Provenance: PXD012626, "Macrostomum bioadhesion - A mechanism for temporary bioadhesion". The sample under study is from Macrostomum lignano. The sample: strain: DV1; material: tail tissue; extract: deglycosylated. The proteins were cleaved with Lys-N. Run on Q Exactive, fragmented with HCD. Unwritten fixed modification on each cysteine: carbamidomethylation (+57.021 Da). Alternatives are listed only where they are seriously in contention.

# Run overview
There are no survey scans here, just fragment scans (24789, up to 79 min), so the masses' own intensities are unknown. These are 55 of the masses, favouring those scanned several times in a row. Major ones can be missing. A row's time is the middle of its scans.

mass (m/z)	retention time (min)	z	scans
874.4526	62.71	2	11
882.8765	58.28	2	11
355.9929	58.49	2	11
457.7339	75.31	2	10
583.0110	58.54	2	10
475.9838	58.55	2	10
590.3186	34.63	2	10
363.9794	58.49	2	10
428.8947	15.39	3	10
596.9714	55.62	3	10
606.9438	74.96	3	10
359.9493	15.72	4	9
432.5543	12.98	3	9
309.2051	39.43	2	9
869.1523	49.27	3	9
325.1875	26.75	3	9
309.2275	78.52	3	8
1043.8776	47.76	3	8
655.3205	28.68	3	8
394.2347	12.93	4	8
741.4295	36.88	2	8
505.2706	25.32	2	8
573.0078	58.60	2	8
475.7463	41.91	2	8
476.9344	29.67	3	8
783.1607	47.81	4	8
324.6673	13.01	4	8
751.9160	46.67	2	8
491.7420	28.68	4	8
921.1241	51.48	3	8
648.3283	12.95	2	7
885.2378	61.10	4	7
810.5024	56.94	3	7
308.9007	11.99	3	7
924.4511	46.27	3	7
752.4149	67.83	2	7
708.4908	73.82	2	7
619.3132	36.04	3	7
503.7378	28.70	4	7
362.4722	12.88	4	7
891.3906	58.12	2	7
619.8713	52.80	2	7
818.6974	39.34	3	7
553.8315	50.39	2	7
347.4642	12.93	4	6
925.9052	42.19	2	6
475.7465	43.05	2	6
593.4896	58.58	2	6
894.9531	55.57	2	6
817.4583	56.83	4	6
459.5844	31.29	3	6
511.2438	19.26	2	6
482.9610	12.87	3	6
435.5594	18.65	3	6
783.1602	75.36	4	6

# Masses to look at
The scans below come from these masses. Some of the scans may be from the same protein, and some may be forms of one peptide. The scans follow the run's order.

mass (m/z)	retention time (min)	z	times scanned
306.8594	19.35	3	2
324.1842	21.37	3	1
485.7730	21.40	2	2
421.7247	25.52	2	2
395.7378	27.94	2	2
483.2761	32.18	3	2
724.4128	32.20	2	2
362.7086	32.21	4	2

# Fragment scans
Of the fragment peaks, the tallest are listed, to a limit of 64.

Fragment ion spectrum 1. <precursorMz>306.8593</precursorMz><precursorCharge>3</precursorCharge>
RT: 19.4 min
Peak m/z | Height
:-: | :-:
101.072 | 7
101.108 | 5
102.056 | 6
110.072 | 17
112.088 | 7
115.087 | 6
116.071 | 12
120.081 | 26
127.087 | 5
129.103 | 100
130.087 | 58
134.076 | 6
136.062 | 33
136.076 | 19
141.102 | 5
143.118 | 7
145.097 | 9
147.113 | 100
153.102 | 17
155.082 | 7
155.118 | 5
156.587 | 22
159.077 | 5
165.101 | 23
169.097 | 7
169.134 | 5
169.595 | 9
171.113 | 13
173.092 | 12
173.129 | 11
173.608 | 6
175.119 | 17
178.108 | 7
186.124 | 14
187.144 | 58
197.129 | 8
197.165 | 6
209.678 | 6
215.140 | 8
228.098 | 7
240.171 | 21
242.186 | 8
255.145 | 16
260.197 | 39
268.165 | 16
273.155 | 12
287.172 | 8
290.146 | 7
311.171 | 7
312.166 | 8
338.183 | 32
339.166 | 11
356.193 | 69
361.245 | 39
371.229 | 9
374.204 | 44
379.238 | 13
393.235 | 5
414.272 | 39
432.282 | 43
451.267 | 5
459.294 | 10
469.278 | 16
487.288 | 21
Matched peaks: [(101.108, "a1"), (129.103, "y1-H2O"), (130.087, "y1-NH3"), (145.097, "int. AT-CO"), (147.113, "y1"), (155.082, "int. AT-H2O"), (159.077, "int. GT"), (169.097, "b2-NH3"), (173.092, "int. AT"), (186.124, "b2"), (187.144, "int. TI-CO"), (197.129, "int. TI-H2O"), (215.140, "int. TI"), (242.186, "y2-H2O"), (260.197, "y2"), (287.172, "b3"), (356.193, "b4-H2O"), (361.245, "y3"), (374.204, "b4"), (414.272, "y4-H2O"), (432.282, "y4"), (459.294, "a5"), (469.278, "b5-H2O"), (487.288, "b5")]
Assignment: KGTSLATIK
How sure: high
Protein: H15 domain-containing protein (BOX15_Mlig032874g2, A0A267F665)

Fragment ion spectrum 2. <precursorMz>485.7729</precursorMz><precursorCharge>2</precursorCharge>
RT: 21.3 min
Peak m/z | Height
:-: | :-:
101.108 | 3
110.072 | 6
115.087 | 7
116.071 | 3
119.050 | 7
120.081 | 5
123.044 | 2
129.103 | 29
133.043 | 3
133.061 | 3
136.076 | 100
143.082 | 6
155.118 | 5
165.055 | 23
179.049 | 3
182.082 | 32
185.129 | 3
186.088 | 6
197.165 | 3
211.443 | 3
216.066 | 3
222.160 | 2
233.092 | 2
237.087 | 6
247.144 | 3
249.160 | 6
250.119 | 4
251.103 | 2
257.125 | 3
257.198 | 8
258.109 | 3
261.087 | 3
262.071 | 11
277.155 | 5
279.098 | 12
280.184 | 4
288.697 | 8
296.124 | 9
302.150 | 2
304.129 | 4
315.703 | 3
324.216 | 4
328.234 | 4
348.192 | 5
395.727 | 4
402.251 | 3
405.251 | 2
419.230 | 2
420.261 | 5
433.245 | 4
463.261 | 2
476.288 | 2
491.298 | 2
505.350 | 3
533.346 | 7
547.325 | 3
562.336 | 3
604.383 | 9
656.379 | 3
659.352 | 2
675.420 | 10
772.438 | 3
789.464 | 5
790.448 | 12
Matched peaks: [(101.108, "a1"), (115.087, "int. AA-CO"), (136.076, "Y immonium"), (143.082, "int. AA"), (182.082, "y1"), (185.129, "int. IA"), (186.088, "int. AN"), (249.160, "int. YI-CO"), (257.125, "int. AAN"), (257.198, "b2"), (277.155, "int. YI"), (279.098, "y2-NH3"), (296.124, "y2"), (348.192, "int. YIA"), (402.251, "b3-H2O"), (405.251, "int. KYI"), (419.230, "int. YIAA"), (420.261, "b3"), (476.288, "int. KYIA"), (505.350, "a4"), (533.346, "b4"), (604.383, "b5"), (675.420, "b6"), (772.438, "b7-NH3"), (789.464, "b7")]
Assignment: KKYIAANY
How sure: high
Protein: H15 domain-containing protein (BOX15_Mlig032874g2, A0A267F665)

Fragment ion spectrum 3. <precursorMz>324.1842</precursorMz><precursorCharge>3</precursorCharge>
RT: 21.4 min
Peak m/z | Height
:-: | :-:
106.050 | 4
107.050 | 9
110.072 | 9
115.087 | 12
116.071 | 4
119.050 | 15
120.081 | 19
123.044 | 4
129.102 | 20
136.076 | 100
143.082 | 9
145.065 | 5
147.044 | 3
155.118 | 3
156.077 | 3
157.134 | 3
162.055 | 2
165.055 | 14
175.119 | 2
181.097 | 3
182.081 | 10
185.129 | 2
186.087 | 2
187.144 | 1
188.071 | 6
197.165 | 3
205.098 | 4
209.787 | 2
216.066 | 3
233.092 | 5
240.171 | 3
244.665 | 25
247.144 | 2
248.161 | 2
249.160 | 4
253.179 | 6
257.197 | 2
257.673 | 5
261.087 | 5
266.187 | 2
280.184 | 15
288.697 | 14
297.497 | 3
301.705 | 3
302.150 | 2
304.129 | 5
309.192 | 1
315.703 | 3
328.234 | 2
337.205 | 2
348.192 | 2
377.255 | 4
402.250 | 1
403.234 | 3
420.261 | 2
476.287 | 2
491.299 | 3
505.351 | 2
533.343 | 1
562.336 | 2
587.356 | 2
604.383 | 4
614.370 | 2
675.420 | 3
Same neutral mass as scan 2, at another charge and at about the same time. Recurring here: that scan's b2, b3, b4, b5, b6 and y1.
Matched peaks: [(129.102, "b2^2"), (136.076, "Y immonium"), (182.081, "y1"), (240.171, "b2-NH3"), (257.197, "b2"), (348.192, "int. YIA"), (402.250, "b3-H2O"), (403.234, "b3-NH3"), (420.261, "b3"), (476.287, "int. KYIA"), (505.351, "a4"), (533.343, "b4"), (587.356, "b5-NH3"), (604.383, "b5"), (675.420, "b6")]
Assignment: KKYIAANY
How sure: high
Protein: H15 domain-containing protein (BOX15_Mlig032874g2, A0A267F665)

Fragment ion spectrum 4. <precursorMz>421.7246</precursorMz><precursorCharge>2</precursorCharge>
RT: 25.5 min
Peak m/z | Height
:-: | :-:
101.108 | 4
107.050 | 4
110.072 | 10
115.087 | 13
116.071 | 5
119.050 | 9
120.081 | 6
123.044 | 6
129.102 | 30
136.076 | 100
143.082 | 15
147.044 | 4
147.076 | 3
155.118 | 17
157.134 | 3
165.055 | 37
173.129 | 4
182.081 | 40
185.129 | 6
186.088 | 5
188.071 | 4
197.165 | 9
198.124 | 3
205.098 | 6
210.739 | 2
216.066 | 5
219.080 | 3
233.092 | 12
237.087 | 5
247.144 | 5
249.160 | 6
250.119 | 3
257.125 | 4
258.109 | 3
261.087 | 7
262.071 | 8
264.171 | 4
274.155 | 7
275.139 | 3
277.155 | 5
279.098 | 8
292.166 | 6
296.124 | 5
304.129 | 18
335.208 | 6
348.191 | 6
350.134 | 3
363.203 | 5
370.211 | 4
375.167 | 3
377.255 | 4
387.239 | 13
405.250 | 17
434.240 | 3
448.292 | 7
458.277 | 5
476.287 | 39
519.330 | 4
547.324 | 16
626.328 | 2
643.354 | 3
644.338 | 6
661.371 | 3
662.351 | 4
Compared with scan 3, the neutral mass is about 128.10 Da lighter. The peaks in common include scan 3's y1. Moved by the same mass: scan 3's b3 to 292.166 (b2 here), b4 to 405.250 (b3 here), b5 to 476.287 (b4 here), b6 to 547.324 (b5 here).
Matched peaks: [(101.108, "a1"), (115.087, "int. AA-CO"), (136.076, "Y immonium"), (143.082, "int. AA"), (157.134, "int. IA-CO"), (182.081, "y1"), (185.129, "int. IA"), (186.088, "int. AN"), (249.160, "int. YI-CO"), (257.125, "int. AAN"), (264.171, "a2"), (274.155, "b2-H2O"), (275.139, "b2-NH3"), (277.155, "int. YI"), (279.098, "y2-NH3"), (292.166, "b2"), (296.124, "y2"), (348.191, "int. YIA"), (350.134, "y3-NH3"), (370.211, "int. IAAN"), (377.255, "a3"), (387.239, "b3-H2O"), (405.250, "b3"), (448.292, "a4"), (458.277, "b4-H2O"), (476.287, "b4"), (519.330, "a5"), (547.324, "b5"), (643.354, "b6-H2O"), (644.338, "b6-NH3"), (661.371, "b6")]
Assignment: KYIAANY
How sure: high
Protein: H15 domain-containing protein (BOX15_Mlig032874g2, A0A267F665)

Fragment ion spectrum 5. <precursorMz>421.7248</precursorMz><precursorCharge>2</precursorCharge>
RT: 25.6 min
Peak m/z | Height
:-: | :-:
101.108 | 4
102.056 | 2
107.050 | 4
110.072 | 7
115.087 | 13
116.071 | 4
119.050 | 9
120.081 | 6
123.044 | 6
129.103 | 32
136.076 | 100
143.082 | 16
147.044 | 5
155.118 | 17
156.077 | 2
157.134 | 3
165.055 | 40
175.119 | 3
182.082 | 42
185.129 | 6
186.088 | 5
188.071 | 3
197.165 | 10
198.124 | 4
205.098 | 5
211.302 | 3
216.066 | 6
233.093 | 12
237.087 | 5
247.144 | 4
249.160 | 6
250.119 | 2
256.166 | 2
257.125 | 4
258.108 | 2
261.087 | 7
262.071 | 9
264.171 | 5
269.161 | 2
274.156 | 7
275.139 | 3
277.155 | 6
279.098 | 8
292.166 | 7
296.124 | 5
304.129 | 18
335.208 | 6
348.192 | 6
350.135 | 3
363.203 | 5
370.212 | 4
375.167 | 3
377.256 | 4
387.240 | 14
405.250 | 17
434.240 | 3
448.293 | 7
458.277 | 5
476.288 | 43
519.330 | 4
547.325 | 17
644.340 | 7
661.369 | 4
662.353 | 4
Same precursor as scan 4 and at about the same time. Shared peaks include scan 4's b2, b3, b4, b5, b6, y1 and y2.
Matched peaks: [(101.108, "a1"), (115.087, "int. AA-CO"), (136.076, "Y immonium"), (143.082, "int. AA"), (157.134, "int. IA-CO"), (182.082, "y1"), (185.129, "int. IA"), (186.088, "int. AN"), (249.160, "int. YI-CO"), (256.166, "int. IAA"), (257.125, "int. AAN"), (264.171, "a2"), (274.156, "b2-H2O"), (275.139, "b2-NH3"), (277.155, "int. YI"), (279.098, "y2-NH3"), (292.166, "b2"), (296.124, "y2"), (348.192, "int. YIA"), (350.135, "y3-NH3"), (370.212, "int. IAAN"), (377.256, "a3"), (387.240, "b3-H2O"), (405.250, "b3"), (448.293, "a4"), (458.277, "b4-H2O"), (476.288, "b4"), (519.330, "a5"), (547.325, "b5"), (644.340, "b6-NH3"), (661.369, "b6")]
Assignment: KYIAANY
How sure: high
Protein: H15 domain-containing protein (BOX15_Mlig032874g2, A0A267F665)

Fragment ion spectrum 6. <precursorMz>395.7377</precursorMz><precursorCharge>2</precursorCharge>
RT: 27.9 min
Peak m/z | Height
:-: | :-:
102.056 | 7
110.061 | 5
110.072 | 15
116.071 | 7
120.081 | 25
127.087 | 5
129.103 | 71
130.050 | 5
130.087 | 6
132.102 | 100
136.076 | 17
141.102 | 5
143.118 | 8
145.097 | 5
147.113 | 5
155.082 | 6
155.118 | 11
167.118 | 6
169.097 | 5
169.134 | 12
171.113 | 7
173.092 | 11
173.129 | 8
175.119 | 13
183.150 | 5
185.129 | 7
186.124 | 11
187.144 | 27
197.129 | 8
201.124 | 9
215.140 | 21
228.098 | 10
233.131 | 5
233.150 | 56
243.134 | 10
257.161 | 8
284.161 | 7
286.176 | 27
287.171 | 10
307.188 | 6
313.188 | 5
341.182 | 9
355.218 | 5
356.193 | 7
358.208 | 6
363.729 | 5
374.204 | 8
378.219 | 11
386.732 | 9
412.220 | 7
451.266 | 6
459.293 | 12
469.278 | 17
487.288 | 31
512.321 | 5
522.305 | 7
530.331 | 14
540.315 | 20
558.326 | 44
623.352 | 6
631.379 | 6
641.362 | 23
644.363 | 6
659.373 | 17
Against scan 1, this peptide measures about 128.10 Da lighter. Recurring here: scan 1's b2, b3, b4 and b5. Shifted by that mass: scan 1's y2 to 132.102 (y1 here), y3 to 233.150 (y2 here).
Matched peaks: [(132.102, "y1"), (145.097, "int. AT-CO"), (155.082, "int. AT-H2O"), (169.097, "b2-NH3"), (173.092, "int. AT"), (173.129, "int. SL-CO"), (185.129, "int. LA"), (186.124, "b2"), (201.124, "int. SL"), (215.140, "y2-H2O"), (233.150, "y2"), (286.176, "y3-H2O"), (287.171, "b3"), (356.193, "b4-H2O"), (374.204, "b4"), (386.732, "precursor-H2O^2"), (459.293, "a5"), (469.278, "b5-H2O"), (487.288, "b5"), (530.331, "a6"), (540.315, "b6-H2O"), (558.326, "b6"), (631.379, "a7"), (641.362, "b7-H2O"), (644.363, "y7-H2O"), (659.373, "b7")]
Assignment: KGTSLATI
How sure: high
Protein: H15 domain-containing protein (BOX15_Mlig032874g2, A0A267F665)

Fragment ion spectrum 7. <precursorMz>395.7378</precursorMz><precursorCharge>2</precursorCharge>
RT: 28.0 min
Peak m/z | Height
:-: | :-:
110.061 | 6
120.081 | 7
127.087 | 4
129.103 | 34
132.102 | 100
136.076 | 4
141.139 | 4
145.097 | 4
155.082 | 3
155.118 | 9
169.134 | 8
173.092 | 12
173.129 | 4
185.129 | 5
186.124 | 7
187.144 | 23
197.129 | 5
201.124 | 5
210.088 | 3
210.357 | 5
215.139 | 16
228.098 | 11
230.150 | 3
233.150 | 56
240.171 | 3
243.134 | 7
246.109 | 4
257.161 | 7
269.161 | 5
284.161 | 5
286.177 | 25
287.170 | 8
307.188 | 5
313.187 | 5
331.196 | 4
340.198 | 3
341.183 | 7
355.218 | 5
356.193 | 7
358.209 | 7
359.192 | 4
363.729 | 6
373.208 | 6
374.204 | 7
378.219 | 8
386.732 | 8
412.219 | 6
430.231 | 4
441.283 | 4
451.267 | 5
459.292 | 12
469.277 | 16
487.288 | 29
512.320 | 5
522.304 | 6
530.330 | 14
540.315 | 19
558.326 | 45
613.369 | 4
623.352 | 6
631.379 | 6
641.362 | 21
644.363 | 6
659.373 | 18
Same precursor as scan 6 and at about the same time. Shared peaks include that scan's b2, b3, b4, b5, b6, b7, y1 and y2.
Matched peaks: [(132.102, "y1"), (145.097, "int. AT-CO"), (155.082, "int. AT-H2O"), (173.092, "int. AT"), (173.129, "int. SL-CO"), (185.129, "int. LA"), (186.124, "b2"), (201.124, "int. SL"), (215.139, "y2-H2O"), (228.098, "int. GTS-H2O"), (233.150, "y2"), (246.109, "int. GTS"), (269.161, "b3-H2O"), (286.177, "y3-H2O"), (287.170, "b3"), (356.193, "b4-H2O"), (359.192, "int. GTSL"), (373.208, "int. TSLA"), (374.204, "b4"), (386.732, "precursor-H2O^2"), (459.292, "a5"), (469.277, "b5-H2O"), (487.288, "b5"), (530.330, "a6"), (540.315, "b6-H2O"), (558.326, "b6"), (631.379, "a7"), (641.362, "b7-H2O"), (644.363, "y7-H2O"), (659.373, "b7")]
Assignment: KGTSLATI
How sure: high
Protein: H15 domain-containing protein (BOX15_Mlig032874g2, A0A267F665)

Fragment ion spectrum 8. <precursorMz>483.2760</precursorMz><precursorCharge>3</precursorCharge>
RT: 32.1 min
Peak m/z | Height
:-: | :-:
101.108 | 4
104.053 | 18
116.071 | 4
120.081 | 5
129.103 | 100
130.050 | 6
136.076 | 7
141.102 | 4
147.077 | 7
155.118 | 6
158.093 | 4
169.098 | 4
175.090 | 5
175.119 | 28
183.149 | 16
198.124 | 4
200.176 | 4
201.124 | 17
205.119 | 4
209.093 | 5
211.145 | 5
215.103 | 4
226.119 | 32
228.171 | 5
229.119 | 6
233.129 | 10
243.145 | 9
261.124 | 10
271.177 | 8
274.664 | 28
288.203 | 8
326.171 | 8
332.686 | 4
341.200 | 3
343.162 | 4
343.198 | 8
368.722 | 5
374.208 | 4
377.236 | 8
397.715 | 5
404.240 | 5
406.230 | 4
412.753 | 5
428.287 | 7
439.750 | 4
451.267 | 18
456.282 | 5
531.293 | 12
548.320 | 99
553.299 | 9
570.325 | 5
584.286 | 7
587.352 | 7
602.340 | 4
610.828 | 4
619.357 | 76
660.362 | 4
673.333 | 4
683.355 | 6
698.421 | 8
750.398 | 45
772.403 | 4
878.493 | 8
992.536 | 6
Matched peaks: [(101.108, "a1"), (104.053, "M immonium"), (136.076, "Y immonium"), (141.102, "int. AP-CO"), (158.093, "y1-NH3"), (169.098, "int. AP"), (175.119, "y1"), (200.176, "a2"), (201.124, "int. DI-CO"), (211.145, "b2-NH3"), (215.103, "int. VD"), (228.171, "b2"), (229.119, "int. DI"), (233.129, "int. PY-CO"), (243.145, "int. NK"), (261.124, "int. PY"), (271.177, "y2-NH3"), (274.664, "y4^2"), (288.203, "y2"), (326.171, "b3-NH3"), (341.200, "b6-NH3^2"), (343.162, "int. DIN"), (343.198, "b3"), (374.208, "int. PYI"), (406.230, "b7-H2O^2"), (428.287, "a4"), (439.750, "y7^2"), (451.267, "y3"), (456.282, "b4"), (531.293, "y4-NH3"), (548.320, "y4"), (553.299, "b5-NH3"), (570.325, "b5"), (610.828, "y10^2"), (619.357, "y5"), (660.362, "y11^2"), (698.421, "b6"), (750.398, "y6"), (878.493, "y7"), (992.536, "y8")]
Assignment: KVDINKMAPYIR
How sure: high
Protein: H15 domain-containing protein (BOX15_Mlig032874g2, A0A267F665)

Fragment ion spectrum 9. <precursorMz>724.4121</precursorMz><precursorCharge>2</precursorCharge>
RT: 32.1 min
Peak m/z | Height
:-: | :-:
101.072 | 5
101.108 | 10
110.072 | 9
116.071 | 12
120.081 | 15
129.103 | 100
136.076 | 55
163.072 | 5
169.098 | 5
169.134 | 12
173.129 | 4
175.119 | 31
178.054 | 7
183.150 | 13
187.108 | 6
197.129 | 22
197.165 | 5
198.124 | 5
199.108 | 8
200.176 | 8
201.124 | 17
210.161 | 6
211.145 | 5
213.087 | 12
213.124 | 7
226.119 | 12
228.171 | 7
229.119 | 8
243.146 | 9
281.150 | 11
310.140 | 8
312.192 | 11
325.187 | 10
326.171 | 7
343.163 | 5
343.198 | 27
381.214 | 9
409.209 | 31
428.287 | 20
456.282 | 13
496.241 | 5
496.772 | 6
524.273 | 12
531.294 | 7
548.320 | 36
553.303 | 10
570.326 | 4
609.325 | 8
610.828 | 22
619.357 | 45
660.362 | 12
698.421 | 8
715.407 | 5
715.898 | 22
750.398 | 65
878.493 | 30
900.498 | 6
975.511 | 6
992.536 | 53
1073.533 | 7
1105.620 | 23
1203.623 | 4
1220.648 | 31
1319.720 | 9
The same neutral mass as scan 8, at another charge and at about the same time. Shared peaks include that scan's y1, y4, y5, y6, y7, y8, y10^2 and y11^2.
Matched peaks: [(101.108, "a1"), (136.076, "Y immonium"), (169.098, "int. AP"), (175.119, "y1"), (200.176, "a2"), (201.124, "int. DI-CO"), (210.161, "b2-H2O"), (211.145, "b2-NH3"), (228.171, "b2"), (229.119, "int. DI"), (243.146, "int. NK"), (325.187, "b3-H2O"), (326.171, "b3-NH3"), (343.163, "int. DIN"), (343.198, "b3"), (428.287, "a4"), (456.282, "b4"), (496.772, "y8^2"), (531.294, "y4-NH3"), (548.320, "y4"), (570.326, "b5"), (610.828, "y10^2"), (619.357, "y5"), (660.362, "y11^2"), (698.421, "b6"), (715.407, "precursor-H2O^2"), (715.898, "precursor-NH3^2"), (750.398, "y6"), (878.493, "y7"), (900.498, "b8"), (975.511, "y8-NH3"), (992.536, "y8"), (1105.620, "y9"), (1203.623, "y10-NH3"), (1220.648, "y10"), (1319.720, "y11")]
Assignment: KVDINKMAPYIR
How sure: high
Protein: H15 domain-containing protein (BOX15_Mlig032874g2, A0A267F665)

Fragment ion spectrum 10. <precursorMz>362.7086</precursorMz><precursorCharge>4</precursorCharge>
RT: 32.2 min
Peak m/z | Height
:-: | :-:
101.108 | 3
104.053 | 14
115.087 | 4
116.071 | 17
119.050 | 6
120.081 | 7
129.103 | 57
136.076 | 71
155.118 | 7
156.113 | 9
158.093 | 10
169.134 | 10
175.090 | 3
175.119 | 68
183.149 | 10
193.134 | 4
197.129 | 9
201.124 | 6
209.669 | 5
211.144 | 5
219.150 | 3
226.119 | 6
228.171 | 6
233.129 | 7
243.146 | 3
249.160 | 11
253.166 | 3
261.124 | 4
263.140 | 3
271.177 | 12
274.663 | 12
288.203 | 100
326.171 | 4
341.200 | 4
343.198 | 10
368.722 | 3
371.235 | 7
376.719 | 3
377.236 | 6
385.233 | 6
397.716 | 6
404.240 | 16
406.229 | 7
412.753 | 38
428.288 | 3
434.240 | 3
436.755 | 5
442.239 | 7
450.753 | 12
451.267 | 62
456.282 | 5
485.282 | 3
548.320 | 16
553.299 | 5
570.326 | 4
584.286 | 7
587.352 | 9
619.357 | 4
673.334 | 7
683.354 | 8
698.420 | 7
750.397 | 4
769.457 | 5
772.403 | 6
Same neutral mass as scan 8, at another charge and at about the same time. Shared peaks include that scan's b6, y1, y2, y3, y4, y4^2, y5 and y6.
Matched peaks: [(101.108, "a1"), (104.053, "M immonium"), (136.076, "Y immonium"), (158.093, "y1-NH3"), (175.119, "y1"), (211.144, "b2-NH3"), (228.171, "b2"), (233.129, "int. PY-CO"), (243.146, "int. NK"), (261.124, "int. PY"), (271.177, "y2-NH3"), (274.663, "y4^2"), (288.203, "y2"), (326.171, "b3-NH3"), (341.200, "b6-NH3^2"), (343.198, "b3"), (406.229, "b7-H2O^2"), (428.288, "a4"), (434.240, "y3-NH3"), (442.239, "b8-NH3^2"), (450.753, "b8^2"), (451.267, "y3"), (456.282, "b4"), (548.320, "y4"), (553.299, "b5-NH3"), (570.326, "b5"), (619.357, "y5"), (698.420, "b6"), (750.397, "y6")]
Assignment: KVDINKMAPYIR
How sure: high
Protein: H15 domain-containing protein (BOX15_Mlig032874g2, A0A267F665)

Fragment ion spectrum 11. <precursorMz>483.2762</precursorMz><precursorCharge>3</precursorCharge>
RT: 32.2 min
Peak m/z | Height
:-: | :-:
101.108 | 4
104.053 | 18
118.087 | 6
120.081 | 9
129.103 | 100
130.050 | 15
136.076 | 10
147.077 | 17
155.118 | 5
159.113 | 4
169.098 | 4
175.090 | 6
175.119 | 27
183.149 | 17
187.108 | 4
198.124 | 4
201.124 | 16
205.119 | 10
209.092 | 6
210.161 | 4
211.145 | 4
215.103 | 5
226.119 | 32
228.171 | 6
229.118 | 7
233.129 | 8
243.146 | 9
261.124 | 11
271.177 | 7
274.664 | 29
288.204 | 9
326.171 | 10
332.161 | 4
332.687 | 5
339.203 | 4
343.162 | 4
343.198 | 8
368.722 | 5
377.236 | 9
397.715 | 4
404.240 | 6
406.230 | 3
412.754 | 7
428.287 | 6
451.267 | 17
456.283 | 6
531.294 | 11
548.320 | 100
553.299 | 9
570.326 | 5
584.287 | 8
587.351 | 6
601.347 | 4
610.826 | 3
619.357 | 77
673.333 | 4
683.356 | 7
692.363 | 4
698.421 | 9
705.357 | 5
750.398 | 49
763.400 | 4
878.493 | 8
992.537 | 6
Same precursor as scan 8 and at about the same time. The peaks in common include that scan's y3, y4, y4^2, y5, y6, y7, y8 and y10^2.
Matched peaks: [(101.108, "a1"), (104.053, "M immonium"), (136.076, "Y immonium"), (169.098, "int. AP"), (175.119, "y1"), (187.108, "int. VD-CO"), (201.124, "int. DI-CO"), (210.161, "b2-H2O"), (211.145, "b2-NH3"), (215.103, "int. VD"), (228.171, "b2"), (229.118, "int. DI"), (233.129, "int. PY-CO"), (243.146, "int. NK"), (261.124, "int. PY"), (271.177, "y2-NH3"), (274.664, "y4^2"), (288.204, "y2"), (326.171, "b3-NH3"), (332.161, "int. APY"), (343.162, "int. DIN"), (343.198, "b3"), (406.230, "b7-H2O^2"), (428.287, "a4"), (451.267, "y3"), (456.283, "b4"), (531.294, "y4-NH3"), (548.320, "y4"), (553.299, "b5-NH3"), (570.326, "b5"), (610.826, "y10^2"), (619.357, "y5"), (698.421, "b6"), (750.398, "y6"), (878.493, "y7"), (992.537, "y8")]
Assignment: KVDINKMAPYIR
How sure: high
Protein: H15 domain-containing protein (BOX15_Mlig032874g2, A0A267F665)

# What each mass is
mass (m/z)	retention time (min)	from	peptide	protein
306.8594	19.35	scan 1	KGTSLATIK	H15 domain-containing protein (A0A267F665)
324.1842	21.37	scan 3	KKYIAANY	H15 domain-containing protein (A0A267F665)
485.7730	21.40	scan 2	KKYIAANY	H15 domain-containing protein (A0A267F665)
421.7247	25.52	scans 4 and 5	KYIAANY	H15 domain-containing protein (A0A267F665)
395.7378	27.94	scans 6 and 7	KGTSLATI	H15 domain-containing protein (A0A267F665)
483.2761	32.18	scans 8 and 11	KVDINKMAPYIR	H15 domain-containing protein (A0A267F665)
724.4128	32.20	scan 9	KVDINKMAPYIR	H15 domain-containing protein (A0A267F665)
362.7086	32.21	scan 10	KVDINKMAPYIR	H15 domain-containing protein (A0A267F665)

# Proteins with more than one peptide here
- Scans 1, 2, 3, 4, 5, 6, 7, 8, 9, 10 and 11: 5 peptides of H15 domain-containing protein (BOX15_Mlig032874g2, A0A267F665). These scans cover residues 47-74 of its 219 residues.